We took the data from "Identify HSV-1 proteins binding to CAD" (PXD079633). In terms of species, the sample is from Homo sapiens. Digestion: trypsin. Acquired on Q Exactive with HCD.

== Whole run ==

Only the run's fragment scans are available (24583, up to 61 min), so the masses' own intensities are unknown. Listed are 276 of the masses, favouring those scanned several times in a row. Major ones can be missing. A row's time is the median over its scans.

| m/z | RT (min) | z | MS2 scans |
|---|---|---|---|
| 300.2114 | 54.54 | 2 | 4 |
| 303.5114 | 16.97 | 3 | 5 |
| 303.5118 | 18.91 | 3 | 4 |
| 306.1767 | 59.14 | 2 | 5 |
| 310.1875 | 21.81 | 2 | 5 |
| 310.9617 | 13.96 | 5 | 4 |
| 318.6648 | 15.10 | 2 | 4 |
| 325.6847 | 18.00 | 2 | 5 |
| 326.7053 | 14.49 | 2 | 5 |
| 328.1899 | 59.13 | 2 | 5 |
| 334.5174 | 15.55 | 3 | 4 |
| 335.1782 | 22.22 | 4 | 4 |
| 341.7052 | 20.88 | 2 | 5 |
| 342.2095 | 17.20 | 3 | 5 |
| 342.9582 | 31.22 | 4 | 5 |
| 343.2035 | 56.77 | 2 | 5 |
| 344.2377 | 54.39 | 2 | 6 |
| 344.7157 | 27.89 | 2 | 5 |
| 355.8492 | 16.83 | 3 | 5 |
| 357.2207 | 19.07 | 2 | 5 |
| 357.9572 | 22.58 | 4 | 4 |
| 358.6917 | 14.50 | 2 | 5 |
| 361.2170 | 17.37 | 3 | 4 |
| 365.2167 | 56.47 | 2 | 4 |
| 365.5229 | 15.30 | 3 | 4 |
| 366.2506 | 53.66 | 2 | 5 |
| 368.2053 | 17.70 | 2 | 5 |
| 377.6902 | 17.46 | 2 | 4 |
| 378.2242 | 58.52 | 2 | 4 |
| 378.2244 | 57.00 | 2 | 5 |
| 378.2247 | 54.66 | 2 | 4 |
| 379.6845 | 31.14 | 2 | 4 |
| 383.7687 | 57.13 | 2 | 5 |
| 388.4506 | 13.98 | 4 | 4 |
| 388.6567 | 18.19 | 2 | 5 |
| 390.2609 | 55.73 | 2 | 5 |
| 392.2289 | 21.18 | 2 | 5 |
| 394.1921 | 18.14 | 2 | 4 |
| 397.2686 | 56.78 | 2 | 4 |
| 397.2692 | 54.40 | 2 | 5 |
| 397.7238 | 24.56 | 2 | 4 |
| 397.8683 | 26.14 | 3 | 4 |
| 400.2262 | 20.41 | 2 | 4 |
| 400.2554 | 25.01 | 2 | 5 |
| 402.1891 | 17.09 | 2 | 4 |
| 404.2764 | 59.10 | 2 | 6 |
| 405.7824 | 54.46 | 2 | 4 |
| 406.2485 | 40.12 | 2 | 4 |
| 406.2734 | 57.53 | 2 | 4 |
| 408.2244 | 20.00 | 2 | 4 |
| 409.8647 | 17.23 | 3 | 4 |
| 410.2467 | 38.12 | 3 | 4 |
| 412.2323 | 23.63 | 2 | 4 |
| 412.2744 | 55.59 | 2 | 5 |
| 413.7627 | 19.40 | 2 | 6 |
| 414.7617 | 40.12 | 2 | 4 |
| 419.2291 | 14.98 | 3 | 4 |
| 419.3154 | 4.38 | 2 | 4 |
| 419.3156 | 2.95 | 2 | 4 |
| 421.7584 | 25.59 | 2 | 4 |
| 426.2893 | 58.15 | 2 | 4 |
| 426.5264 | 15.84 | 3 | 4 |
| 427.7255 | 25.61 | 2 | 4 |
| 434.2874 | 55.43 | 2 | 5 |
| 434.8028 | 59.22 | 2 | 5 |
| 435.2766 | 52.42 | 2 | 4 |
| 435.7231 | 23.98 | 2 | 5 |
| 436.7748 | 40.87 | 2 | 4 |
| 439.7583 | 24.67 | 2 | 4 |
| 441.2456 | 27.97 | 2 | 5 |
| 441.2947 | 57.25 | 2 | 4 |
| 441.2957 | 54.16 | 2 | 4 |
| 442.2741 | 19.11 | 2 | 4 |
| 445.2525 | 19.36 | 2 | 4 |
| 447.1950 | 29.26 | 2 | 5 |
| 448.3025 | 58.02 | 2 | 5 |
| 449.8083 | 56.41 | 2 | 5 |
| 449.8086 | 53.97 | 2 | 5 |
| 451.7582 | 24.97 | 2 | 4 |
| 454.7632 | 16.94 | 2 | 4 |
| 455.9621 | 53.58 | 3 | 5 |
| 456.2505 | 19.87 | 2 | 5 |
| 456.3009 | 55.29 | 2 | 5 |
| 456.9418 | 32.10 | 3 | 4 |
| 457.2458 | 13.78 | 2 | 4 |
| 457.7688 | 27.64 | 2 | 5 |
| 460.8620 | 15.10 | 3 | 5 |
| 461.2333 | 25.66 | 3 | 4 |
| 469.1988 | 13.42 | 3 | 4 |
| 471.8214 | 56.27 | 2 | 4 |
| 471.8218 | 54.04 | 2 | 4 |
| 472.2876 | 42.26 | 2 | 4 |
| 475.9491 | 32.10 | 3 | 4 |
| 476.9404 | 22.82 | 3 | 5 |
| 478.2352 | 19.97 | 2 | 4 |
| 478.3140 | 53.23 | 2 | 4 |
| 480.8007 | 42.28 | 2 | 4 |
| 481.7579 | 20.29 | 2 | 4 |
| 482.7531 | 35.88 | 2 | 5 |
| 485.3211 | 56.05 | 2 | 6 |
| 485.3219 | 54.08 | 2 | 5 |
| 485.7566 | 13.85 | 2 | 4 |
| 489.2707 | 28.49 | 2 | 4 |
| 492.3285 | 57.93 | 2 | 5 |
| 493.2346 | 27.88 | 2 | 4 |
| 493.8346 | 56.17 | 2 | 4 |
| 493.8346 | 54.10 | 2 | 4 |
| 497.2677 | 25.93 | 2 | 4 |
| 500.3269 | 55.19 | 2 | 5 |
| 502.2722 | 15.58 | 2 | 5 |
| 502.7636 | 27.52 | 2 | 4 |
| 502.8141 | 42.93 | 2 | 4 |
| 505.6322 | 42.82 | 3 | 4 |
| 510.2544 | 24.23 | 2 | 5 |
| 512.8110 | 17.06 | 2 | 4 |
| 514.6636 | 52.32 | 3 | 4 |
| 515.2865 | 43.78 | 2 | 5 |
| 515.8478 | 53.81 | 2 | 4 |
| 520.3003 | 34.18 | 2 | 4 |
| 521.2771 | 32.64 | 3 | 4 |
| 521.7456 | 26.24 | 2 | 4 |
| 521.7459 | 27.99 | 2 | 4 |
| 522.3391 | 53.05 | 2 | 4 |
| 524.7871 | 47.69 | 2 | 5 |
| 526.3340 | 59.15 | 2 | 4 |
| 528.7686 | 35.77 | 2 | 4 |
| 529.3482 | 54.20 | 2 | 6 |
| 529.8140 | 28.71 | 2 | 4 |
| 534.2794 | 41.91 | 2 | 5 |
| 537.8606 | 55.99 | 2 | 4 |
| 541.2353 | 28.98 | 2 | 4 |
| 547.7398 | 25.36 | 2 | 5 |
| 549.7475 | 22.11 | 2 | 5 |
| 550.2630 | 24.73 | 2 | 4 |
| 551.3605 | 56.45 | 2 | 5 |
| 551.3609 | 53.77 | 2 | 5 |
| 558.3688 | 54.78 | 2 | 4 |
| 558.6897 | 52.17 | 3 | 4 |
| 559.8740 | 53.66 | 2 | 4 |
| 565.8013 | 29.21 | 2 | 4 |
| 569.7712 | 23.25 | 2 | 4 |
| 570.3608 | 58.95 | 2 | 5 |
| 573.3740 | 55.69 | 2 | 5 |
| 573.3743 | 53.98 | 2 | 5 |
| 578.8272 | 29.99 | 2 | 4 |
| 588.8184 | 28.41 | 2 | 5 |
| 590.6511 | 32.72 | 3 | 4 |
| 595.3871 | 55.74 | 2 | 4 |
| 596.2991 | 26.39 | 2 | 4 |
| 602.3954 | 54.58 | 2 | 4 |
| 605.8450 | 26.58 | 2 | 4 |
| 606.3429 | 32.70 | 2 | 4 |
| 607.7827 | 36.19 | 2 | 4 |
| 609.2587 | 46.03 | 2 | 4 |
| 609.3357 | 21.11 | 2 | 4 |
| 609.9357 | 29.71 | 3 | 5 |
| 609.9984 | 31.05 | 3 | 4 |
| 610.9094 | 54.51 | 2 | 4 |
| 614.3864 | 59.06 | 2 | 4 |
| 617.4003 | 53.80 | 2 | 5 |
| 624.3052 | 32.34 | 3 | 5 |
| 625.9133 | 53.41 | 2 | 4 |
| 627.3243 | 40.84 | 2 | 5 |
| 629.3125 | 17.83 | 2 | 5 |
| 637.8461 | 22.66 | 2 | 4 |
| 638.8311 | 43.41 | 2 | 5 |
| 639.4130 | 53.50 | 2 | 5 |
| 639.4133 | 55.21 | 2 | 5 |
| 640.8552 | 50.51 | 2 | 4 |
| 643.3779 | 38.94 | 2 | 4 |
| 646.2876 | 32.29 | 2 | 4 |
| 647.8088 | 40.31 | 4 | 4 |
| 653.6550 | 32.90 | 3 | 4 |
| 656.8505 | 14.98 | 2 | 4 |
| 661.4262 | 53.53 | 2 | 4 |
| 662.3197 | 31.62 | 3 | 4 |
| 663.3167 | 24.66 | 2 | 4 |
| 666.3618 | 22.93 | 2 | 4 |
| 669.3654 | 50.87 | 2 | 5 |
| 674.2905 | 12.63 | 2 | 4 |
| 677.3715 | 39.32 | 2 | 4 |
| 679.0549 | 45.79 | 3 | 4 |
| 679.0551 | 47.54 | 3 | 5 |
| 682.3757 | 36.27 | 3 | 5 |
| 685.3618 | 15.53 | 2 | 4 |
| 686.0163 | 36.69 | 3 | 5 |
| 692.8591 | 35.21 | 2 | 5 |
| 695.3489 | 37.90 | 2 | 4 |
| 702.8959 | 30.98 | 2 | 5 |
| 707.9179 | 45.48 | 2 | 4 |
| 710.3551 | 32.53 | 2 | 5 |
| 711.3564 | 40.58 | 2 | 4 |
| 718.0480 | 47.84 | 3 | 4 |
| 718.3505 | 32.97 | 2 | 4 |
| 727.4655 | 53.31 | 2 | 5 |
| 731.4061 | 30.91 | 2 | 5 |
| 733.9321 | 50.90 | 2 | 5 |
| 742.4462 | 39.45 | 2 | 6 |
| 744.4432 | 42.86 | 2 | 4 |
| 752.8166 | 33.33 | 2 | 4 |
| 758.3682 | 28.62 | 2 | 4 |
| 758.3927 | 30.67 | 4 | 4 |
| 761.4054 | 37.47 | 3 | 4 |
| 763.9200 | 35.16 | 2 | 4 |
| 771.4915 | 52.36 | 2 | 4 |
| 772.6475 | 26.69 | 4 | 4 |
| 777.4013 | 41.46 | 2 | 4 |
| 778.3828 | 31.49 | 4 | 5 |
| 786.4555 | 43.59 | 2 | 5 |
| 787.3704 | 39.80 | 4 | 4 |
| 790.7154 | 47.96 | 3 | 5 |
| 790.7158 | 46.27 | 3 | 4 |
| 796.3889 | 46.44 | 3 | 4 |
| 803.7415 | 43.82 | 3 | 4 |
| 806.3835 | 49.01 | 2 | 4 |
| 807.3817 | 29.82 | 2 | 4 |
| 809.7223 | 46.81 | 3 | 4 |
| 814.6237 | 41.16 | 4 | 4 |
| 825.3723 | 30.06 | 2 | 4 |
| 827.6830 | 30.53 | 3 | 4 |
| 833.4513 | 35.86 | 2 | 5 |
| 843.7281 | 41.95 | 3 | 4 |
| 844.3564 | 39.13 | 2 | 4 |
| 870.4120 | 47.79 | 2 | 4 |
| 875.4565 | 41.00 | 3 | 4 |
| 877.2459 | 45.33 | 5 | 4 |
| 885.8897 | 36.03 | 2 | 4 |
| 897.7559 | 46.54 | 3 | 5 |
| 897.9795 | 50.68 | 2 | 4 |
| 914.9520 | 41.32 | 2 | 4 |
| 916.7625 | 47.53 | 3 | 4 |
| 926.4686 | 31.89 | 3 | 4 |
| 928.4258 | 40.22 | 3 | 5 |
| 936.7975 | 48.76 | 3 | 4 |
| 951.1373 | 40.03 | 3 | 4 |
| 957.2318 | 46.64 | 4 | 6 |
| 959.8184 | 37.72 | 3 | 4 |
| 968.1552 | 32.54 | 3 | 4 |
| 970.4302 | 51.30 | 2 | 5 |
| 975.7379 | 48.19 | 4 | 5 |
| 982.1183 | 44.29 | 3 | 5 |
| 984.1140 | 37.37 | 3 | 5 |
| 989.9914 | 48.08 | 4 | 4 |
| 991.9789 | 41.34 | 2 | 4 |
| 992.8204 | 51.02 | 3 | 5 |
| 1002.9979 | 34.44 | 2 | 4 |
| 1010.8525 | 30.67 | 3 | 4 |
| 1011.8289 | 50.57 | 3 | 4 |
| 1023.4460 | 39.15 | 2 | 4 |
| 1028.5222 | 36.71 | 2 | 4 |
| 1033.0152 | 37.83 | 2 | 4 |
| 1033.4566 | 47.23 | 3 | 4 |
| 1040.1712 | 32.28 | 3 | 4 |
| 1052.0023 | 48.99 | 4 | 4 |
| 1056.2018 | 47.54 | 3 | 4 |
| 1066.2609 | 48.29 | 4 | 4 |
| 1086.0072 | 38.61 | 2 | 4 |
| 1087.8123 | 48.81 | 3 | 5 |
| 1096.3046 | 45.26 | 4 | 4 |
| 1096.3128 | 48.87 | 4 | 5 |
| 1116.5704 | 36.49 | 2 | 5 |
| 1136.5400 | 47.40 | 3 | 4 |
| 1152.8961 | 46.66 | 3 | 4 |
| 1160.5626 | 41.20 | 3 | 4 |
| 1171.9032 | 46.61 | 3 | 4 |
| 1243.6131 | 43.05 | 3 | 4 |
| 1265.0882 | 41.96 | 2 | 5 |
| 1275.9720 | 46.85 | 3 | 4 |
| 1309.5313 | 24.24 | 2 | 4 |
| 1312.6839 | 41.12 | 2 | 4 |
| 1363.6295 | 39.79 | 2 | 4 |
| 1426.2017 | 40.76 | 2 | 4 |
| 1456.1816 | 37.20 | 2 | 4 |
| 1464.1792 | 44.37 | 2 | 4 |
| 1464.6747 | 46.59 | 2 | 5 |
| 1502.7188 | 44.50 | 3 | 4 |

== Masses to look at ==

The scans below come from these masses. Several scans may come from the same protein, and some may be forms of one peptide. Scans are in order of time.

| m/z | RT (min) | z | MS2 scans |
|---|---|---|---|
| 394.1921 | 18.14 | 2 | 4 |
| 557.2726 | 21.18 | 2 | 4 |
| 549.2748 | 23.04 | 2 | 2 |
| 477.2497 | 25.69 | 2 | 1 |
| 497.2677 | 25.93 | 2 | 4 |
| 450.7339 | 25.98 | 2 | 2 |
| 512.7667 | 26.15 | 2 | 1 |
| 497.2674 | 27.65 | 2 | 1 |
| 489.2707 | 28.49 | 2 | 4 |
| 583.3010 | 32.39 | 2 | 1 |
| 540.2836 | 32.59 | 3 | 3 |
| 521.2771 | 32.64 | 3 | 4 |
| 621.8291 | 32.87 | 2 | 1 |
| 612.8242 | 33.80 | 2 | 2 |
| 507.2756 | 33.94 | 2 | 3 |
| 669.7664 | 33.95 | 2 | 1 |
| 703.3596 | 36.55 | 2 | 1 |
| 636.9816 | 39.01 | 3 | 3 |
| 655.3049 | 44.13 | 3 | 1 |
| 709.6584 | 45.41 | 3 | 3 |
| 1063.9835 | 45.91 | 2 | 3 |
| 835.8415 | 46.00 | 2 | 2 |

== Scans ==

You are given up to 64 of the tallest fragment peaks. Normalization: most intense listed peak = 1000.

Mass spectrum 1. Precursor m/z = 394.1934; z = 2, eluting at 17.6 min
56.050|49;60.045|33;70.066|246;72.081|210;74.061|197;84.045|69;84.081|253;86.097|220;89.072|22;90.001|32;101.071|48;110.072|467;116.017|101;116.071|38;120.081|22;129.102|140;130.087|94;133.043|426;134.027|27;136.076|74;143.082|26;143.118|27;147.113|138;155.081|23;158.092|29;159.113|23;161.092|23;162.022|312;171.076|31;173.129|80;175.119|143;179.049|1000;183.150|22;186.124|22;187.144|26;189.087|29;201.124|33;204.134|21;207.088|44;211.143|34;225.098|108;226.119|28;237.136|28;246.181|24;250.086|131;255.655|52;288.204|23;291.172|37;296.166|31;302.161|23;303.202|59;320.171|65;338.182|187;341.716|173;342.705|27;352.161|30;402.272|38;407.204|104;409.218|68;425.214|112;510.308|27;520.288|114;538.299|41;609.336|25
Ranked matches:
#1 TVHSLAC(+57.02) 0.98
Protein: Multifunctional protein CAD (CAD, P27708)
Fragment assignments: [(60.045, "imm(S)"), (72.081, "imm(V)"), (74.061, "a1"), (86.097, "imm(L/I)"), (110.072, "imm(H)"), (133.043, "imm(C(cam))"), (173.129, "a2"), (179.049, "y1"), (201.124, "b2"), (207.088, "int(HS-H2O)"), (225.098, "int(HS)"), (237.136, "int(VH)"), (250.086, "y2"), (296.166, "b6-H2O^2+"), (320.171, "b3-H2O"), (338.182, "b3"), (407.204, "b4-H2O"), (409.218, "int(HSLA)"), (425.214, "b4"), (520.288, "b5-H2O"), (538.299, "b5"), (609.336, "b6")]

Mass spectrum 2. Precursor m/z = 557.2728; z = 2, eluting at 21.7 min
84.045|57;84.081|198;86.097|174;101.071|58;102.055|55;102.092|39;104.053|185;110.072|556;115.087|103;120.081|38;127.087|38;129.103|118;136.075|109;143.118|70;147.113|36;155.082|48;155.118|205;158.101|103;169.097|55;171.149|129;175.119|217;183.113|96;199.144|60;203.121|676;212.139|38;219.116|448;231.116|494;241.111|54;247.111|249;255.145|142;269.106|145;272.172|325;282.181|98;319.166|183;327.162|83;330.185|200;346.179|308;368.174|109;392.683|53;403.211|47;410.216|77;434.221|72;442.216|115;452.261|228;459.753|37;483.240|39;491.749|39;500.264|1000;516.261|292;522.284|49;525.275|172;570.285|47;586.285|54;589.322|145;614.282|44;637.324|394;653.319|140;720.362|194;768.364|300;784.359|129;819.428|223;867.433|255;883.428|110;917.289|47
Ranked matches:
#1 MVVM(+15.99)HPMPR 0.95
Protein: Multifunctional protein CAD (CAD, P27708)
Fragment assignments: [(104.053, "imm(M)"), (110.072, "imm(H)"), (171.149, "int(VV-CO)"), (175.119, "y1"), (199.144, "int(VV)"), (203.121, "a2"), (219.116, "int(VM(+15.99)-CO)"), (231.116, "b2"), (247.111, "int(VM(+15.99))"), (255.145, "y2-NH3"), (272.172, "y2"), (319.166, "y5^2+"), (330.185, "b3"), (346.179, "int(VVM(+15.99))"), (392.683, "y6^2+"), (403.211, "y3"), (410.216, "y7-CH4SO^2+"), (442.216, "y7^2+"), (459.753, "y8-CH4SO^2+"), (483.240, "y4-NH3"), (491.749, "y8^2+"), (500.264, "y4"), (525.275, "parent-CH4SO^2+"), (586.285, "a5"), (614.282, "b5"), (637.324, "y5"), (720.362, "y6-CH4SO"), (784.359, "y6"), (819.428, "y7-CH4SO"), (883.428, "y7")]

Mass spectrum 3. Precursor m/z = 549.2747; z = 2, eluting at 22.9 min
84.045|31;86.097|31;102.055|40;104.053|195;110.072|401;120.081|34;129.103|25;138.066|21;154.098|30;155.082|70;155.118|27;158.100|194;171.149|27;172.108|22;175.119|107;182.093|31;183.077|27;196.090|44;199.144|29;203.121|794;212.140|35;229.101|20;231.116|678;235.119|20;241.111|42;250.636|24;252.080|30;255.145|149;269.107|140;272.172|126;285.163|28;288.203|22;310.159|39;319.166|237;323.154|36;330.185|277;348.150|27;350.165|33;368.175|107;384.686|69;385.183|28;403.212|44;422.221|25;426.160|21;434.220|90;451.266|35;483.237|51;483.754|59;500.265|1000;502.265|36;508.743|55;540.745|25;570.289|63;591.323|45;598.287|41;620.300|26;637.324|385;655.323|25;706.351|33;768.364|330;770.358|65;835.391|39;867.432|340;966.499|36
Compared with scan 2, the neutral mass is about 16.00 Da lighter. Recurring here: scan 2's b2, b3, y1, y2, y3, y4, y5 and y5^2+. Shifted by that mass, divided by the ion's charge: that scan's b5 to 598.287, y6 to 768.364, y6^2+ to 384.686, y7 to 867.432, y7^2+ to 434.220.
Ranked matches:
#1 MVVMHPMPR 0.99
Protein: Multifunctional protein CAD (CAD, P27708)
Fragment assignments: [(104.053, "imm(M)"), (110.072, "imm(H)"), (171.149, "int(VV-CO)"), (175.119, "y1"), (199.144, "int(VV)"), (203.121, "a2"), (229.101, "int(PM)"), (231.116, "b2"), (235.119, "int(HP)"), (241.111, "int(MH-CO)"), (250.636, "y4^2+"), (255.145, "y2-NH3"), (269.107, "int(MH)"), (272.172, "y2"), (319.166, "y5^2+"), (330.185, "b3"), (368.175, "int(VMH)"), (384.686, "y6^2+"), (403.212, "y3"), (434.220, "y7^2+"), (483.237, "y4-NH3"), (483.754, "y8^2+"), (500.265, "y4"), (570.289, "a5"), (598.287, "b5"), (620.300, "y5-NH3"), (637.324, "y5"), (768.364, "y6"), (867.432, "y7"), (966.499, "y8")]

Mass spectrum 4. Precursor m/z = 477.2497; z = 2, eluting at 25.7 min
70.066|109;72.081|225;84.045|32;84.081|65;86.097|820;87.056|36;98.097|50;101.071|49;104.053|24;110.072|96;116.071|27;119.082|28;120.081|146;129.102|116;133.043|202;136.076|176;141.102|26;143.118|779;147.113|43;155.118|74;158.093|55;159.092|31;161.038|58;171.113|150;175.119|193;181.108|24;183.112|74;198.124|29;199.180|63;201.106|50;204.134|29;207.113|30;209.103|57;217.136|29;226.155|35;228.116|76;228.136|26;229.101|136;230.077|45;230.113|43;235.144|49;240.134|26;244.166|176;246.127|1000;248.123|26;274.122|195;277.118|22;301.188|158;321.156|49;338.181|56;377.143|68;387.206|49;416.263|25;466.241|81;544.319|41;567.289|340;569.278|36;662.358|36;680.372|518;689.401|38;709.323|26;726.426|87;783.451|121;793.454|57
Ranked matches:
#1 C(+57.02)LLTQYR 0.99
Protein: Multifunctional protein CAD (CAD, P27708)
Fragment assignments: [(84.045, "imm(Q-NH3)"), (86.097, "imm(L/I)"), (101.071, "imm(Q)"), (133.043, "a1"), (136.076, "imm(Y)"), (158.093, "y1-NH3"), (175.119, "y1"), (230.113, "int(TQ)"), (246.127, "a2"), (274.122, "b2"), (321.156, "y2-NH3"), (338.181, "y2"), (387.206, "b3"), (466.241, "y3"), (567.289, "y4"), (662.358, "y5-H2O"), (680.372, "y5"), (793.454, "y6")]

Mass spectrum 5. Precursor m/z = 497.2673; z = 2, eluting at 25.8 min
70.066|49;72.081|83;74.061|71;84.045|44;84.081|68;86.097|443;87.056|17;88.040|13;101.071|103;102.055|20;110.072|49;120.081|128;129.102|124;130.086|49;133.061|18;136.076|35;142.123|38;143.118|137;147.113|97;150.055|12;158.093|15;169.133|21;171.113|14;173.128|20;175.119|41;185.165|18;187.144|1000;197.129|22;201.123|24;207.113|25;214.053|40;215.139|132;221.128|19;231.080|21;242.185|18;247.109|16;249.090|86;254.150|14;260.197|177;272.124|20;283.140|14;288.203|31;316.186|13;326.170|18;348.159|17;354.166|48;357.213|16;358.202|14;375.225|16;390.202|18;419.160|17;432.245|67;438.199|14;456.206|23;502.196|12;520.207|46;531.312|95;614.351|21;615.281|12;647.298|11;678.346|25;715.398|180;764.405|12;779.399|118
Ranked matches:
#1 TITM(+15.99)VGDLK 0.99
Protein: Multifunctional protein CAD (CAD, P27708)
Fragment assignments: [(72.081, "imm(V)"), (74.061, "a1"), (84.081, "imm(K-NH3)"), (86.097, "imm(L/I)"), (88.040, "imm(D)"), (129.102, "y1-H2O"), (130.086, "y1-NH3"), (147.113, "y1"), (187.144, "a2"), (197.129, "b2-H2O"), (215.139, "b2"), (231.080, "int(TM(+15.99)-H2O)"), (242.185, "y2-H2O"), (247.109, "int(M(+15.99)V)"), (249.090, "int(TM(+15.99))"), (260.197, "y2"), (272.124, "int(VGD)"), (316.186, "b3"), (348.159, "int(TM(+15.99)V)"), (357.213, "y3-H2O"), (358.202, "y7-CH4SO^2+"), (375.225, "y3"), (390.202, "y7^2+"), (419.160, "int(M(+15.99)VGD)"), (432.245, "y4"), (531.312, "y5"), (614.351, "y6-CH4SO"), (678.346, "y6"), (715.398, "y7-CH4SO"), (779.399, "y7")]

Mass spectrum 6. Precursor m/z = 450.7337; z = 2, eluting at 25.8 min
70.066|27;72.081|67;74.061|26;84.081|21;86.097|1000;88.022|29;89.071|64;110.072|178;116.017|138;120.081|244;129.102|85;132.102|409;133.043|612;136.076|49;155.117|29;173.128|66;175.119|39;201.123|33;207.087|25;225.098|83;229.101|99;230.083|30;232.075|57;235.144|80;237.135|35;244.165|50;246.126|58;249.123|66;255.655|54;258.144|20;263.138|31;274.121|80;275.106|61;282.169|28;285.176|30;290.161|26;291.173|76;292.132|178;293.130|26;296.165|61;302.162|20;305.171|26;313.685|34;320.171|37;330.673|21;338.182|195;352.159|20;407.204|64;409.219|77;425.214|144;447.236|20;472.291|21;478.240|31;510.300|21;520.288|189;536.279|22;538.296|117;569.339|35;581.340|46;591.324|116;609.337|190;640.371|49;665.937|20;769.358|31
Against scan 1, the neutral mass is about 113.08 Da heavier. Recurring here: scan 1's b2, b3, b4, b5 and b6. Moved by the same mass: scan 1's y1 to 292.132 (y2 here).
Ranked matches:
#1 TVHSLAC(+57.02)L 0.99
Protein: Multifunctional protein CAD (CAD, P27708)
Fragment assignments: [(72.081, "imm(V)"), (74.061, "a1"), (86.097, "imm(L/I)"), (110.072, "imm(H)"), (132.102, "y1"), (133.043, "imm(C(cam))"), (173.128, "a2"), (201.123, "b2"), (207.087, "int(HS-H2O)"), (225.098, "int(HS)"), (232.075, "int(AC(+57.02))"), (237.135, "int(VH)"), (274.121, "y2-H2O"), (292.132, "y2"), (296.165, "b6-H2O^2+"), (305.171, "b6^2+"), (320.171, "b3-H2O"), (338.182, "b3"), (407.204, "b4-H2O"), (409.219, "int(HSLA)"), (425.214, "b4"), (510.300, "a5"), (520.288, "b5-H2O"), (538.296, "b5"), (581.340, "a6"), (591.324, "b6-H2O"), (609.337, "b6"), (769.358, "b7")]

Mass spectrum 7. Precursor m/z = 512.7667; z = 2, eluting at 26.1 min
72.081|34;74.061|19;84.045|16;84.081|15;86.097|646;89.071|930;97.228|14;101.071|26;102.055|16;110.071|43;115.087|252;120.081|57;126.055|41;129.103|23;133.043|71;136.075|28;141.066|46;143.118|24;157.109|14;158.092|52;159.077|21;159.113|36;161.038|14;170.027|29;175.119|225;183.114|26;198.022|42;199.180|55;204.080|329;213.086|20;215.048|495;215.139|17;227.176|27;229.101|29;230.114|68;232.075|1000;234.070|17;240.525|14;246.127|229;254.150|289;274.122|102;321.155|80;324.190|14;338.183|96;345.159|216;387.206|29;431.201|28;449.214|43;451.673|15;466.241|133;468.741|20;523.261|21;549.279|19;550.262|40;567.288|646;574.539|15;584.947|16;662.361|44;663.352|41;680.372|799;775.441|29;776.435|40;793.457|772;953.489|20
Relative to scan 4, this peptide measures about 71.03 Da heavier. Shared peaks include scan 4's y1, y2, y3, y4, y5 and y6. Shifted by that mass: that scan's b2 to 345.159 (b3 here).
Ranked matches:
#1 AC(+57.02)LLTQYR 0.99
Protein: Multifunctional protein CAD (CAD, P27708)
Fragment assignments: [(74.061, "imm(T)"), (84.045, "imm(Q-NH3)"), (86.097, "imm(L/I)"), (101.071, "imm(Q)"), (133.043, "imm(C(cam))"), (136.075, "imm(Y)"), (157.109, "y1-H2O"), (158.092, "y1-NH3"), (175.119, "y1"), (199.180, "int(LL-CO)"), (204.080, "a2"), (215.139, "int(LT)"), (227.176, "int(LL)"), (230.114, "int(TQ)"), (232.075, "b2"), (246.127, "int(C(+57.02)L-CO)"), (274.122, "int(C(+57.02)L)"), (321.155, "y2-NH3"), (338.183, "y2"), (345.159, "b3"), (387.206, "int(C(+57.02)LL)"), (449.214, "y3-NH3"), (466.241, "y3"), (549.279, "y4-H2O"), (550.262, "y4-NH3"), (567.288, "y4"), (662.361, "y5-H2O"), (663.352, "y5-NH3"), (680.372, "y5"), (775.441, "y6-H2O"), (776.435, "y6-NH3"), (793.457, "y6"), (953.489, "y7")]

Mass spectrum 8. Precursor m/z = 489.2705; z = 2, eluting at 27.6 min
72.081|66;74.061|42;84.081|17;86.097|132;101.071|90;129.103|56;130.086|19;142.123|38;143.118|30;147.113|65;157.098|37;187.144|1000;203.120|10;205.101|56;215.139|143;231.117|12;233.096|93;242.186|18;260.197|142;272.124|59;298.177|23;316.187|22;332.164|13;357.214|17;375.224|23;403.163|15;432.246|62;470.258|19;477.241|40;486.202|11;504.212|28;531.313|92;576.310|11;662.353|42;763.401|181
Compared with scan 5, this peptide measures about 15.99 Da lighter. Recurring here: that scan's b2, b3, y1, y2, y3, y4 and y5. Moved by the same mass: that scan's y6 to 662.353, y7 to 763.401.
Ranked matches:
#1 TITMVGDLK 0.99
Protein: Multifunctional protein CAD (CAD, P27708)
Fragment assignments: [(72.081, "imm(V)"), (74.061, "a1"), (84.081, "imm(K-NH3)"), (86.097, "imm(L/I)"), (129.103, "y1-H2O"), (130.086, "y1-NH3"), (147.113, "y1"), (157.098, "int(VG)"), (187.144, "a2"), (203.120, "int(MV-CO)"), (205.101, "int(TM-CO)"), (215.139, "b2"), (231.117, "int(MV)"), (233.096, "int(TM)"), (242.186, "y2-H2O"), (260.197, "y2"), (272.124, "int(VGD)"), (298.177, "b3-H2O"), (316.187, "b3"), (332.164, "int(TMV)"), (357.214, "y3-H2O"), (375.224, "y3"), (403.163, "int(MVGD)"), (432.246, "y4"), (531.313, "y5"), (662.353, "y6"), (763.401, "y7")]

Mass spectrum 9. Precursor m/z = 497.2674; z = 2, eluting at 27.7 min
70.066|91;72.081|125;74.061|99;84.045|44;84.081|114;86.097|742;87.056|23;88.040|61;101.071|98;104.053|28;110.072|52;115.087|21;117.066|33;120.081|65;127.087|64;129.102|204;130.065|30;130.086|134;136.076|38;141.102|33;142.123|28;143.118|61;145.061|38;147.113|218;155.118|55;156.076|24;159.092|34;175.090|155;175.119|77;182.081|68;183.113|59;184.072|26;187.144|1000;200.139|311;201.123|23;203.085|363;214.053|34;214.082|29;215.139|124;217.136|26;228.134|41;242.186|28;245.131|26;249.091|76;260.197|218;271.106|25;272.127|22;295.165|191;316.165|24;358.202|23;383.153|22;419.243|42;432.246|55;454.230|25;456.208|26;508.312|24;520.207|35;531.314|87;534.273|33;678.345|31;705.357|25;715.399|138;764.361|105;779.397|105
The same precursor as scan 5, but 2 min later. Recurring here: scan 5's b2, y1, y2, y4, y5, y6 and y7.
Ranked matches:
#1 TITM(+15.99)VGDLK 0.99
Protein: Multifunctional protein CAD (CAD, P27708)
Fragment assignments: [(72.081, "imm(V)"), (74.061, "a1"), (84.081, "imm(K-NH3)"), (86.097, "imm(L/I)"), (88.040, "imm(D)"), (104.053, "imm(M)"), (129.102, "y1-H2O"), (130.086, "y1-NH3"), (147.113, "y1"), (187.144, "a2"), (215.139, "b2"), (242.186, "y2-H2O"), (249.091, "int(TM(+15.99))"), (260.197, "y2"), (272.127, "int(VGD)"), (432.246, "y4"), (531.314, "y5"), (678.345, "y6"), (715.399, "y7-CH4SO"), (779.397, "y7")]

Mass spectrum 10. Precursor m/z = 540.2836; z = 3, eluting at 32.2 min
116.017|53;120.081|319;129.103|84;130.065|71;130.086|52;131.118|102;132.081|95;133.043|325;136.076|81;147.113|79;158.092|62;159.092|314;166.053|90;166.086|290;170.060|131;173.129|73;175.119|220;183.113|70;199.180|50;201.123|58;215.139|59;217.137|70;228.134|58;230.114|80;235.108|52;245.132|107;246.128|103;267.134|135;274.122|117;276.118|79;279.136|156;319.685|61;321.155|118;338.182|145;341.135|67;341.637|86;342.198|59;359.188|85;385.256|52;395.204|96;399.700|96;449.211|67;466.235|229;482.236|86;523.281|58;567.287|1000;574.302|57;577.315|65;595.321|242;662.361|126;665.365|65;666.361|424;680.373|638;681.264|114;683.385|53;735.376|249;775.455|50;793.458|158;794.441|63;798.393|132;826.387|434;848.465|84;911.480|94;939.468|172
Against scan 7, the neutral mass is about 594.31 Da heavier. The peaks in common include scan 7's y1, y2, y4, y5 and y6. Moved by the same mass: scan 7's b2 to 826.387 (b7 here), b3 to 939.468 (b8 here).
Ranked matches:
#1 TVH(+57.02)SLAC(+57.02)LLTQYR 0.75
#2 (+57.02)-TVHSLAC(+57.02)LLTQYR 0.15
Too few site-determining ions to place the modification firmly.
Protein: Multifunctional protein CAD (CAD, P27708)
Fragment assignments (top candidate): [(133.043, "imm(C(cam))"), (136.076, "imm(Y)"), (158.092, "y1-NH3"), (173.129, "a2"), (175.119, "y1"), (183.113, "b2-H2O"), (201.123, "b2"), (215.139, "int(LT)"), (230.114, "int(TQ)"), (246.128, "int(C(+57.02)L-CO)"), (274.122, "int(C(+57.02)L)"), (321.155, "y2-NH3"), (338.182, "y2"), (395.204, "b3"), (449.211, "y3-NH3"), (482.236, "b4"), (567.287, "y4"), (595.321, "b5"), (662.361, "y5-H2O"), (666.361, "b6"), (680.373, "y5"), (793.458, "y6"), (798.393, "a7"), (826.387, "b7"), (911.480, "a8"), (939.468, "b8")]

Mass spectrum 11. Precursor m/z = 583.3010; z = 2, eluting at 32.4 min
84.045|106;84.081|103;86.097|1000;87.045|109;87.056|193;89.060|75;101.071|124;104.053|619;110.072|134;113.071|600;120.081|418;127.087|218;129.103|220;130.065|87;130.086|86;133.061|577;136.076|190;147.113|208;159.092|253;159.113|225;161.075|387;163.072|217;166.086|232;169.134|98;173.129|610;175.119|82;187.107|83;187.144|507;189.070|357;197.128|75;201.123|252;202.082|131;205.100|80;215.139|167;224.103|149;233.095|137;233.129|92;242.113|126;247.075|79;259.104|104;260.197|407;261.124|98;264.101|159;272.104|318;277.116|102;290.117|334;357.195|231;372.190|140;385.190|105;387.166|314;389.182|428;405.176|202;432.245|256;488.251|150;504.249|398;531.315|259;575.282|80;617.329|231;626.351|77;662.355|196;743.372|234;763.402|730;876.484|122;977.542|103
Against scan 8, the neutral mass is about 188.06 Da heavier. The peaks in common include that scan's y1, y2, y4, y5, y6 and y7. Shifted by that mass: that scan's b3 to 504.249 (b5 here).
Ranked matches:
#1 GMTITMVGDLK 0.99
Protein: Multifunctional protein CAD (CAD, P27708)
Fragment assignments: [(84.081, "imm(K-NH3)"), (86.097, "imm(L/I)"), (104.053, "imm(M)"), (129.103, "y1-H2O"), (130.086, "y1-NH3"), (147.113, "y1"), (161.075, "a2"), (189.070, "b2"), (260.197, "y2"), (272.104, "b3-H2O"), (290.117, "b3"), (385.190, "b4-H2O"), (389.182, "int(TMVG)"), (432.245, "y4"), (504.249, "b5"), (531.315, "y5"), (662.355, "y6"), (763.402, "y7"), (876.484, "y8"), (977.542, "y9")]

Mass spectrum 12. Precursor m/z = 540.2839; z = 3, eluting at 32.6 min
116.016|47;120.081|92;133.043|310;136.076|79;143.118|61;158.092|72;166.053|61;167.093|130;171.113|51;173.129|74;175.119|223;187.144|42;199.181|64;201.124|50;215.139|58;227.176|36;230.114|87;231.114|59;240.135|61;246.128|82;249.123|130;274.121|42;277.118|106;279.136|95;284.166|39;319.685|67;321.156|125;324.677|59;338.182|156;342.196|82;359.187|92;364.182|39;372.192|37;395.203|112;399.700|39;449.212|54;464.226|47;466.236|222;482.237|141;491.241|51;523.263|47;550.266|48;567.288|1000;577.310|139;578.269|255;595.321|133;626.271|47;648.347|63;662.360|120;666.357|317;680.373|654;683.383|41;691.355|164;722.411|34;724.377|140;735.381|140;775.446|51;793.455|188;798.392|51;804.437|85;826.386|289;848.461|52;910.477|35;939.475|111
Against scan 7, the neutral mass is about 594.31 Da heavier. Shared peaks include that scan's y1, y2, y3, y4, y5 and y6. Moved by the same mass: scan 7's b2 to 826.386 (b7 here), b3 to 939.475 (b8 here).
Ranked matches:
#1 (+57.02)-TVHSLAC(+57.02)LLTQYR 0.55
#2 TVH(+57.02)SLAC(+57.02)LLTQYR 0.15
Too few site-determining ions to place the modification firmly.
Protein: Multifunctional protein CAD (CAD, P27708), if the peptide is right
Fragment assignments (top candidate): [(133.043, "imm(C(cam))"), (136.076, "imm(Y)"), (158.092, "y1-NH3"), (173.129, "int(SL-CO)"), (175.119, "y1"), (187.144, "int(LT-CO)"), (199.181, "int(LL-CO)"), (201.124, "int(SL)"), (215.139, "int(LT)"), (227.176, "int(LL)"), (230.114, "int(TQ)"), (240.135, "b2-H2O"), (246.128, "int(C(+57.02)L-CO)"), (274.121, "int(C(+57.02)L)"), (321.156, "y2-NH3"), (324.677, "b6-H2O^2+"), (338.182, "y2"), (395.203, "b3"), (449.212, "y3-NH3"), (464.226, "b4-H2O"), (466.236, "y3"), (482.237, "b4"), (550.266, "y4-NH3"), (567.288, "y4"), (577.310, "b10^2+"), (595.321, "b5"), (648.347, "b6-H2O"), (662.360, "y5-H2O"), (666.357, "b6"), (680.373, "y5"), (775.446, "y6-H2O"), (793.455, "y6"), (798.392, "a7"), (826.386, "b7"), (939.475, "b8")]

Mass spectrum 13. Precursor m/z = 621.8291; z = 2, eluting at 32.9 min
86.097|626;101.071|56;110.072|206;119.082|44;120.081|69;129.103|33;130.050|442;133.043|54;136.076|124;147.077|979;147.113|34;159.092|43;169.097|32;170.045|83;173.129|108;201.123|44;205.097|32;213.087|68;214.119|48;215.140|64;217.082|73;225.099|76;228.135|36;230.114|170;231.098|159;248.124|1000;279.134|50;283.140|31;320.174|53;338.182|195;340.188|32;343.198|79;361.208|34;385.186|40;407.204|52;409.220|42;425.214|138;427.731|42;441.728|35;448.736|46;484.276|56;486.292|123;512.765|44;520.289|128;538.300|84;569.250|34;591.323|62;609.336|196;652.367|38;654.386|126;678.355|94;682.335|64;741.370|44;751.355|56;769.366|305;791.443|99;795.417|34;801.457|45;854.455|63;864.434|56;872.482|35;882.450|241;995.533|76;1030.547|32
Relative to scan 6, this peptide measures about 342.19 Da heavier. Recurring here: that scan's b2, b3, b4, b5, b6 and b7.
Ranked matches:
#1 TVHSLAC(+57.02)LLTQ 0.99
Protein: Multifunctional protein CAD (CAD, P27708)
Fragment assignments: [(86.097, "imm(L/I)"), (101.071, "imm(Q)"), (110.072, "imm(H)"), (130.050, "y1-NH3"), (133.043, "imm(C(cam))"), (147.077, "y1"), (173.129, "a2"), (201.123, "b2"), (215.140, "int(LT)"), (225.099, "int(HS)"), (230.114, "y2-H2O"), (231.098, "y2-NH3"), (248.124, "y2"), (320.174, "b3-H2O"), (338.182, "b3"), (343.198, "y3-H2O"), (361.208, "y3"), (385.186, "b7^2+"), (407.204, "b4-H2O"), (409.220, "int(HSLA)"), (425.214, "b4"), (441.728, "b8^2+"), (512.765, "y9-H2O^2+"), (520.289, "b5-H2O"), (538.300, "b5"), (591.323, "b6-H2O"), (609.336, "b6"), (741.370, "a7"), (751.355, "b7-H2O"), (769.366, "b7"), (854.455, "a8"), (864.434, "b8-H2O"), (882.450, "b8"), (995.533, "b9")]

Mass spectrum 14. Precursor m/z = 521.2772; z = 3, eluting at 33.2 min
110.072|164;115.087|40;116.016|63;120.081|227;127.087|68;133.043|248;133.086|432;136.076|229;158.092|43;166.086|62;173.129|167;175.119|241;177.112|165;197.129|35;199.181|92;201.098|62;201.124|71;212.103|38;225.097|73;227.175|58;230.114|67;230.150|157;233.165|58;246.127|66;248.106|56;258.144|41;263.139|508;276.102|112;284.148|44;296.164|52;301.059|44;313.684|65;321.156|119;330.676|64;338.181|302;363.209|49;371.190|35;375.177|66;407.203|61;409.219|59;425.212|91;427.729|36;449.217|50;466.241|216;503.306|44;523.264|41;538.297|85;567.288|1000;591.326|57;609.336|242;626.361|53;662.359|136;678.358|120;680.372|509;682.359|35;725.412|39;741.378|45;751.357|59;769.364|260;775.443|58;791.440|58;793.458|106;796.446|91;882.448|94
Compared with scan 13, this peptide measures about 319.17 Da heavier. Shared peaks include scan 13's b2, b3, b4, b5, b6, b7 and b8. Shifted by that mass: that scan's y1 to 466.241 (y3 here), y2 to 567.288 (y4 here), y3 to 680.372 (y5 here).
Ranked matches:
#1 TVHSLAC(+57.02)LLTQYR 0.99
Protein: Multifunctional protein CAD (CAD, P27708)
Fragment assignments: [(110.072, "imm(H)"), (133.043, "imm(C(cam))"), (136.076, "imm(Y)"), (158.092, "y1-NH3"), (173.129, "a2"), (175.119, "y1"), (199.181, "int(LL-CO)"), (201.124, "b2"), (212.103, "int(TQ-H2O)"), (225.097, "int(HS)"), (227.175, "int(LL)"), (230.114, "int(TQ)"), (284.148, "y4^2+"), (296.164, "b6-H2O^2+"), (321.156, "y2-NH3"), (338.181, "b3"), (407.203, "b4-H2O"), (409.219, "int(HSLA)"), (425.212, "b4"), (449.217, "y3-NH3"), (466.241, "y3"), (538.297, "b5"), (567.288, "y4"), (591.326, "b6-H2O"), (609.336, "b6"), (662.359, "y5-H2O"), (680.372, "y5"), (751.357, "b7-H2O"), (769.364, "b7"), (775.443, "y6-H2O"), (793.458, "y6"), (882.448, "b8")]

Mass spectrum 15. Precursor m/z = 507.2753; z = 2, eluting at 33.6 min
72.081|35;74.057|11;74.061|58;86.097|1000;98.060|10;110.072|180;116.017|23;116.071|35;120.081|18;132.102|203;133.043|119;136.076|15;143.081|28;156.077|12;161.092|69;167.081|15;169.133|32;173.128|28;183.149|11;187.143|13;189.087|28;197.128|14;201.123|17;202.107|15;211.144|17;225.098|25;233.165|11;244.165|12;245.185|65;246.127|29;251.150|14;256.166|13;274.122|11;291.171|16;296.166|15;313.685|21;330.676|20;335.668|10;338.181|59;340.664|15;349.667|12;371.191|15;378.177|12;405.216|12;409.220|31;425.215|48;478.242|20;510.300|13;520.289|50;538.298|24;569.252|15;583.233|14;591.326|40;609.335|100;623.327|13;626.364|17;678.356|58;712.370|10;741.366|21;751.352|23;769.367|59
Compared with scan 6, this peptide measures about 113.08 Da heavier. Recurring here: that scan's b2, b3, b4, b5, b6, b7 and y1. Moved by the same mass: that scan's y2 to 405.216 (y3 here).
Ranked matches:
#1 TVHSLAC(+57.02)LL 0.99
Protein: Multifunctional protein CAD (CAD, P27708)
Fragment assignments: [(72.081, "imm(V)"), (74.061, "a1"), (86.097, "imm(L/I)"), (110.072, "imm(H)"), (132.102, "y1"), (133.043, "imm(C(cam))"), (173.128, "a2"), (201.123, "b2"), (225.098, "int(HS)"), (245.185, "y2"), (246.127, "int(C(+57.02)L-CO)"), (274.122, "int(C(+57.02)L)"), (296.166, "b6-H2O^2+"), (338.181, "b3"), (405.216, "y3"), (409.220, "int(HSLA)"), (425.215, "b4"), (510.300, "a5"), (520.289, "b5-H2O"), (538.298, "b5"), (591.326, "b6-H2O"), (609.335, "b6"), (751.352, "b7-H2O"), (769.367, "b7")]

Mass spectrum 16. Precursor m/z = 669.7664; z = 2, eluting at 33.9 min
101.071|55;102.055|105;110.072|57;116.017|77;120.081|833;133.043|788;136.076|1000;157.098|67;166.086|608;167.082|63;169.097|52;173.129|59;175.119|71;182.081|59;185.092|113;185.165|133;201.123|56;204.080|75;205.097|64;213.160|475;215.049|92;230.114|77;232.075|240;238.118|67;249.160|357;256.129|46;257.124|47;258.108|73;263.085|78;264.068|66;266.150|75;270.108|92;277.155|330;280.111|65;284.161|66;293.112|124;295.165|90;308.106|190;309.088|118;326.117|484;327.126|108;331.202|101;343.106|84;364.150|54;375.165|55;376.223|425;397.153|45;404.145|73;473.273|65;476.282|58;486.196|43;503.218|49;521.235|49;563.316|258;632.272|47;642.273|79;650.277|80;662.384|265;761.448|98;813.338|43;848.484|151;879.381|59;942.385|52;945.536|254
Ranked matches:
#1 FGSTQEYEAC(+57.02)F 0.99
Protein: Multifunctional protein CAD (CAD, P27708)
Fragment assignments: [(101.071, "imm(Q)"), (102.055, "imm(E)"), (120.081, "imm(F)"), (133.043, "imm(C(cam))"), (136.076, "imm(Y)"), (166.086, "y1"), (205.097, "b2"), (308.106, "y2-H2O"), (326.117, "y2"), (364.150, "int(YEA)"), (375.165, "b4-H2O"), (397.153, "y3"), (521.235, "b5"), (632.272, "b6-H2O"), (650.277, "b6"), (813.338, "b7"), (942.385, "b8")]

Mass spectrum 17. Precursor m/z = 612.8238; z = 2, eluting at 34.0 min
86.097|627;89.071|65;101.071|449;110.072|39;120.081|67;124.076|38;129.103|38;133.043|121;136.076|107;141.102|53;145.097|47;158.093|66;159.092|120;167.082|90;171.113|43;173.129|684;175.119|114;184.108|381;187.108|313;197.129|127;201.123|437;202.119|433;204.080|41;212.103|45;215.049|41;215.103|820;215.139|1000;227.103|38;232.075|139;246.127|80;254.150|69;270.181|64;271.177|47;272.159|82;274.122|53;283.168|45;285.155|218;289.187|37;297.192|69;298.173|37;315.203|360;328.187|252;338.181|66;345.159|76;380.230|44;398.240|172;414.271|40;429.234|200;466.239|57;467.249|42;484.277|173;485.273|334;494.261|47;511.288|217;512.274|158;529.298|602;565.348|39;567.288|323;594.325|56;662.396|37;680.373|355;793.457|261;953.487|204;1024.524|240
Compared with scan 7, the neutral mass is about 200.11 Da heavier. The peaks in common include scan 7's y1, y2, y3, y4, y5, y6 and y7.
Ranked matches:
#1 SLAC(+57.02)LLTQYR 0.99
Protein: Multifunctional protein CAD (CAD, P27708)
Fragment assignments: [(86.097, "imm(L/I)"), (101.071, "imm(Q)"), (133.043, "imm(C(cam))"), (136.076, "imm(Y)"), (158.093, "y1-NH3"), (173.129, "a2"), (175.119, "y1"), (201.123, "b2"), (254.150, "b3-H2O"), (272.159, "b3"), (338.181, "y2"), (345.159, "int(LAC(+57.02))"), (466.239, "y3"), (567.288, "y4"), (680.373, "y5"), (793.457, "y6"), (953.487, "y7"), (1024.524, "y8")]

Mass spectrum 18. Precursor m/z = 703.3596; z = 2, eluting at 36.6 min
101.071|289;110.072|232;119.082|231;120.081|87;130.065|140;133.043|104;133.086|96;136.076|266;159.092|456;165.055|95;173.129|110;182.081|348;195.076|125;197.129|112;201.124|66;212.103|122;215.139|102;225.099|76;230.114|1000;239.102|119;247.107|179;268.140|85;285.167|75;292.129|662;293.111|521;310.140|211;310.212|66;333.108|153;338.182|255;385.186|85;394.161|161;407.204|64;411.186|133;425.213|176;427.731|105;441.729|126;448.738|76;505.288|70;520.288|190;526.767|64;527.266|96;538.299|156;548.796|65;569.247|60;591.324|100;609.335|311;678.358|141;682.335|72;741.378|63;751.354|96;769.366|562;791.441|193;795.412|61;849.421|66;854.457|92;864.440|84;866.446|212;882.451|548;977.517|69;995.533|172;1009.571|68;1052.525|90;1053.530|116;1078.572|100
Relative to scan 14, the neutral mass is about 156.11 Da lighter. Shared peaks include that scan's b2, b3, b4, b5, b6, b7 and b8. Moved by the same mass: that scan's y3 to 310.140 (y2 here), y4 to 411.186 (y3 here).
Ranked matches:
#1 TVHSLAC(+57.02)LLTQY 0.99
Protein: Multifunctional protein CAD (CAD, P27708)
Fragment assignments: [(101.071, "imm(Q)"), (110.072, "imm(H)"), (133.043, "imm(C(cam))"), (136.076, "imm(Y)"), (173.129, "a2"), (182.081, "y1"), (197.129, "int(LT-H2O)"), (201.124, "b2"), (212.103, "int(TQ-H2O)"), (215.139, "int(LT)"), (225.099, "int(HS)"), (230.114, "int(TQ)"), (292.129, "y2-H2O"), (293.111, "y2-NH3"), (310.140, "y2"), (338.182, "b3"), (385.186, "b7^2+"), (394.161, "y3-NH3"), (407.204, "b4-H2O"), (411.186, "y3"), (425.213, "b4"), (441.729, "b8^2+"), (520.288, "b5-H2O"), (538.299, "b5"), (548.796, "b10^2+"), (591.324, "b6-H2O"), (609.335, "b6"), (751.354, "b7-H2O"), (769.366, "b7"), (854.457, "a8"), (864.440, "b8-H2O"), (882.451, "b8"), (977.517, "b9-H2O"), (995.533, "b9"), (1078.572, "b10-H2O")]

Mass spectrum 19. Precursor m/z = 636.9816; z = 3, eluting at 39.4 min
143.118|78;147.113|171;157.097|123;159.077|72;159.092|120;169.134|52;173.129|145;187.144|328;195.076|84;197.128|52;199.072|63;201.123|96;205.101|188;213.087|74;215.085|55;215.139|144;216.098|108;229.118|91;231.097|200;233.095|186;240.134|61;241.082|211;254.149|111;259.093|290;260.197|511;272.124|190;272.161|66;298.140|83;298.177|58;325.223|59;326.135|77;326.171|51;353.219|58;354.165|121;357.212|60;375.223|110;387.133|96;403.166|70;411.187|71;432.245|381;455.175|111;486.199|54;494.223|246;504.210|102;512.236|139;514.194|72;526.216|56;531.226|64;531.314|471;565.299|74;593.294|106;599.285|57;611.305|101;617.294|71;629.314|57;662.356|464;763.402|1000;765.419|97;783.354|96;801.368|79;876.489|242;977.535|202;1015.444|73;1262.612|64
Relative to scan 11, the neutral mass is about 743.34 Da heavier. Recurring here: that scan's y1, y2, y4, y5, y6, y7, y8 and y9.
Ranked matches:
#1 EELGTVN(+0.98)GMTITMVGDLK 0.95
Protein: Multifunctional protein CAD (CAD, P27708)
Fragment assignments: [(147.113, "y1"), (157.097, "int(VG)"), (159.077, "int(GT)"), (173.129, "int(TV-CO)"), (187.144, "int(TI-CO)"), (197.128, "int(TI-H2O)"), (201.123, "int(TV)"), (205.101, "int(MT-CO)"), (215.085, "int(MT-H2O)"), (215.139, "int(TI)"), (229.118, "int(DL)"), (231.097, "a2"), (233.095, "int(MT)"), (241.082, "b2-H2O"), (254.149, "int(LGT-H2O)"), (259.093, "b2"), (260.197, "y2"), (272.124, "int(VN(+0.98)G)"), (272.161, "int(LGT)"), (354.165, "b3-H2O"), (357.212, "y3-H2O"), (375.223, "y3"), (403.166, "int(VN(+0.98)GM)"), (411.187, "b4-H2O"), (432.245, "y4"), (512.236, "b5-H2O"), (531.314, "y5"), (611.305, "b6-H2O"), (629.314, "b6"), (662.356, "y6"), (763.402, "y7"), (783.354, "b8-H2O"), (801.368, "b8"), (876.489, "y8"), (977.535, "y9"), (1015.444, "b10-H2O"), (1262.612, "y12-H2O")]

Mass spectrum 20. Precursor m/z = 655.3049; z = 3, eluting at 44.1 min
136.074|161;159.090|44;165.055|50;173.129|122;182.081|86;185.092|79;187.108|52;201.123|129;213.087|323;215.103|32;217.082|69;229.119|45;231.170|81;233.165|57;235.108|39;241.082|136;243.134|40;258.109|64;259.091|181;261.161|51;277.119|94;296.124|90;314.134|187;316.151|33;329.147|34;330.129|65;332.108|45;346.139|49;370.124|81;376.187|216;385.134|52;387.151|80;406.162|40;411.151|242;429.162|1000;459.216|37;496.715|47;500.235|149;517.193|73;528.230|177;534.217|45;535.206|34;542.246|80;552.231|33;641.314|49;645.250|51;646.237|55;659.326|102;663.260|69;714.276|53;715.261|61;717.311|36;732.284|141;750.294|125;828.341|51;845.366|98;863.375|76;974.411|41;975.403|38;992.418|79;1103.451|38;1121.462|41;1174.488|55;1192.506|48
Ranked matches:
#1 QEEFESIEEALPDTDVL 0.99
Protein: Multifunctional protein CAD (CAD, P27708)
Fragment assignments: [(231.170, "y2"), (241.082, "b2-NH3"), (258.109, "b2"), (296.124, "int(PDT-H2O)"), (314.134, "int(PDT)"), (316.151, "int(TDV)"), (330.129, "int(EEA)"), (332.108, "int(DTD)"), (370.124, "b3-NH3"), (387.151, "b3"), (406.162, "int(EEF)"), (429.162, "int(PDTD)"), (517.193, "b4-NH3"), (528.230, "int(PDTDV)"), (534.217, "b4"), (535.206, "int(EEFE)"), (641.314, "y6-H2O"), (645.250, "b5-H2O"), (646.237, "b5-NH3"), (659.326, "y6"), (663.260, "b5"), (732.284, "b6-H2O"), (750.294, "b6"), (845.366, "b7-H2O"), (863.375, "b7"), (974.411, "b8-H2O"), (975.403, "b8-NH3"), (992.418, "b8"), (1103.451, "b9-H2O"), (1121.462, "b9"), (1174.488, "b10-H2O"), (1192.506, "b10")]

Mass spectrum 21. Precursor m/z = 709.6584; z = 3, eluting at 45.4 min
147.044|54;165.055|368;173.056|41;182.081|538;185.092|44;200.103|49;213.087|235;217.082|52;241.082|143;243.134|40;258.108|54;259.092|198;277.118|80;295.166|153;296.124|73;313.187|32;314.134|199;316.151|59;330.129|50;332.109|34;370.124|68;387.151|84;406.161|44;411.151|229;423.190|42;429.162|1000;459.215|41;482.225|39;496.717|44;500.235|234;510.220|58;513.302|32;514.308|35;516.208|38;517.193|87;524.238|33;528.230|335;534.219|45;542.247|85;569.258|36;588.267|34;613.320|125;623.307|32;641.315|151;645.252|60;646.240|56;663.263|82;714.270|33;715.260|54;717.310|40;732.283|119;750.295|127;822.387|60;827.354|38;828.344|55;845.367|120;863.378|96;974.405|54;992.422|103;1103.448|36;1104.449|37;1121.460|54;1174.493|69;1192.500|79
Relative to scan 20, this peptide measures about 163.06 Da heavier. The peaks in common include that scan's b3, b4, b5, b6, b7, b8, b9 and b10. Moved by the same mass: scan 20's y6 to 822.387 (y7 here).
Ranked matches:
#1 QEEFESIEEALPDTDVLY 0.99
Protein: Multifunctional protein CAD (CAD, P27708)
Fragment assignments: [(182.081, "y1"), (241.082, "b2-NH3"), (258.108, "b2"), (295.166, "y2"), (296.124, "int(PDT-H2O)"), (314.134, "int(PDT)"), (316.151, "int(TDV)"), (330.129, "int(EEA)"), (332.109, "int(DTD)"), (370.124, "b3-NH3"), (387.151, "b3"), (406.161, "int(EEF)"), (429.162, "int(PDTD)"), (516.208, "b4-H2O"), (517.193, "b4-NH3"), (528.230, "int(PDTDV)"), (534.219, "b4"), (641.315, "int(PDTDVL)"), (645.252, "b5-H2O"), (646.240, "b5-NH3"), (663.263, "b5"), (732.283, "b6-H2O"), (750.295, "b6"), (822.387, "y7"), (845.367, "b7-H2O"), (863.378, "b7"), (974.405, "b8-H2O"), (992.422, "b8"), (1103.448, "b9-H2O"), (1104.449, "b9-H2O isotope"), (1121.460, "b9"), (1174.493, "b10-H2O"), (1192.500, "b10")]

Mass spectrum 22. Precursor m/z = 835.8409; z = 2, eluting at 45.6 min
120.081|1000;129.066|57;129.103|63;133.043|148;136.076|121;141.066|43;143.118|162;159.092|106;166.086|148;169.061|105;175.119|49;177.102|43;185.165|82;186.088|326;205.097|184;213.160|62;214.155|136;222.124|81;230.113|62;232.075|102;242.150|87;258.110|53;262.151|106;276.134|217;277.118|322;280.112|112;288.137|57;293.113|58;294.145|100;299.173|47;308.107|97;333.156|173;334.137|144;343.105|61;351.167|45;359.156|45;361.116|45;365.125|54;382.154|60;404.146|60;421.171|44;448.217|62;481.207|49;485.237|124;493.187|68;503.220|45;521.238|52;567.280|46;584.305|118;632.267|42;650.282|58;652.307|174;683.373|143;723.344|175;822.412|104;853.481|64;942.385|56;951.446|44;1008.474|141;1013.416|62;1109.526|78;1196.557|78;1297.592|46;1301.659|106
Compared with scan 16, the neutral mass is about 332.15 Da heavier. The peaks in common include scan 16's b2, b5, b6, b8 and y1.
Ranked matches:
#1 FGSTQEYEAC(+57.02)FGQF 0.99
Protein: Multifunctional protein CAD (CAD, P27708)
Fragment assignments: [(120.081, "imm(F)"), (133.043, "imm(C(cam))"), (136.076, "imm(Y)"), (166.086, "y1"), (177.102, "a2"), (205.097, "b2"), (276.134, "y2-H2O"), (277.118, "y2-NH3"), (294.145, "y2"), (333.156, "y3-H2O"), (334.137, "y3-NH3"), (343.105, "int(EAC(+57.02)-H2O)"), (351.167, "y3"), (359.156, "int(TQE)"), (361.116, "int(EAC(+57.02))"), (421.171, "int(QEY)"), (481.207, "y4-NH3"), (493.187, "int(C(+57.02)FGQ)"), (503.220, "b5-H2O"), (521.238, "b5"), (632.267, "b6-H2O"), (650.282, "b6"), (942.385, "b8"), (1013.416, "b9")]

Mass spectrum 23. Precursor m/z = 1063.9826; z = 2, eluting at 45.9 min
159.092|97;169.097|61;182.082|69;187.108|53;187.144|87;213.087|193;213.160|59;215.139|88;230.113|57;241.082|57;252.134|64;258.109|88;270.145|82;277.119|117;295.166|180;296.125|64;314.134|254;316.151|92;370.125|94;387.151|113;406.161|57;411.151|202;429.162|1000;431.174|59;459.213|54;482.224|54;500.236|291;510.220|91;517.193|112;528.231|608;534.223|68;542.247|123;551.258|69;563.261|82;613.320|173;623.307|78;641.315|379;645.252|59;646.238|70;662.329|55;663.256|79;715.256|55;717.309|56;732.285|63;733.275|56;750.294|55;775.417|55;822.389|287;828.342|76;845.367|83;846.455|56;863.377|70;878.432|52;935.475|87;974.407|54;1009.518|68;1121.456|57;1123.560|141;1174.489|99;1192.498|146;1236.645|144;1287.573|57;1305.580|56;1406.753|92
Same neutral mass as scan 21, in a different charge state and at about the same time. Shared peaks include that scan's b5, b6, b7, b9, b10, y1, y2 and y7.
Ranked matches:
#1 QEEFESIEEALPDTDVLY 0.99
Protein: Multifunctional protein CAD (CAD, P27708)
Fragment assignments: [(182.082, "y1"), (230.113, "a2"), (241.082, "b2-NH3"), (258.109, "b2"), (295.166, "y2"), (296.125, "int(PDT-H2O)"), (314.134, "int(PDT)"), (316.151, "int(TDV)"), (370.125, "b3-NH3"), (387.151, "b3"), (406.161, "int(EEF)"), (429.162, "int(PDTD)"), (517.193, "b4-NH3"), (528.231, "int(PDTDV)"), (534.223, "b4"), (641.315, "int(PDTDVL)"), (645.252, "b5-H2O"), (646.238, "b5-NH3"), (663.256, "b5"), (732.285, "b6-H2O"), (733.275, "b6-NH3"), (750.294, "b6"), (822.389, "y7"), (845.367, "b7-H2O"), (863.377, "b7"), (935.475, "y8"), (974.407, "b8-H2O"), (1121.456, "b9"), (1174.489, "b10-H2O"), (1192.498, "b10"), (1287.573, "b11-H2O"), (1305.580, "b11")]

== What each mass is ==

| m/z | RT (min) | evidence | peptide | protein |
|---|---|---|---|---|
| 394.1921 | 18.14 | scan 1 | TVHSLAC(+57.02) | CAD |
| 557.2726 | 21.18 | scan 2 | MVVM(+15.99)HPMPR | CAD |
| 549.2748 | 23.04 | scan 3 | MVVMHPMPR | CAD |
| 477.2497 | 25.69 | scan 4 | C(+57.02)LLTQYR | CAD |
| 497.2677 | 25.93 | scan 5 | TITM(+15.99)VGDLK | CAD |
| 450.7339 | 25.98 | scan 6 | TVHSLAC(+57.02)L | CAD |
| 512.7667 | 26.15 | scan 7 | AC(+57.02)LLTQYR | CAD |
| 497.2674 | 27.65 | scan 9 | TITM(+15.99)VGDLK | CAD |
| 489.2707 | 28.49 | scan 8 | TITMVGDLK | CAD |
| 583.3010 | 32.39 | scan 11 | GMTITMVGDLK | CAD |
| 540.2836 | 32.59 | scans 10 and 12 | TVH(+57.02)SLAC(+57.02)LLTQYR (site uncertain) | CAD |
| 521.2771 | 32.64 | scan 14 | TVHSLAC(+57.02)LLTQYR | CAD |
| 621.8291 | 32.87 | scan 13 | TVHSLAC(+57.02)LLTQ | CAD |
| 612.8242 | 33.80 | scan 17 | SLAC(+57.02)LLTQYR | CAD |
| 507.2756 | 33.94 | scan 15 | TVHSLAC(+57.02)LL | CAD |
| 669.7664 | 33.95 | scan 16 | FGSTQEYEAC(+57.02)F | CAD |
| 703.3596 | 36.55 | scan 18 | TVHSLAC(+57.02)LLTQY | CAD |
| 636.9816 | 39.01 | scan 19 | EELGTVN(+0.98)GMTITMVGDLK | CAD |
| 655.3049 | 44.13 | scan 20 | QEEFESIEEALPDTDVL | CAD |
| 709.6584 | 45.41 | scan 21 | QEEFESIEEALPDTDVLY | CAD |
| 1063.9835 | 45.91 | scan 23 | QEEFESIEEALPDTDVLY | CAD |
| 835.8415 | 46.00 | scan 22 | FGSTQEYEAC(+57.02)FGQF | CAD |

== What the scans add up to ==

- Scans 1, 2, 3, 4, 5, 6, 7, 8, 9, 10, 11, 13, 14, 15, 16, 17, 18, 19, 20, 21, 22 and 23: 17 peptides of Multifunctional protein CAD (CAD, P27708). These scans cover residues 2065-2082, 2086-2098, 2126-2143, 2152-2165 and 2179-2187 of its 2225 residues. Scan 12 may belong here too.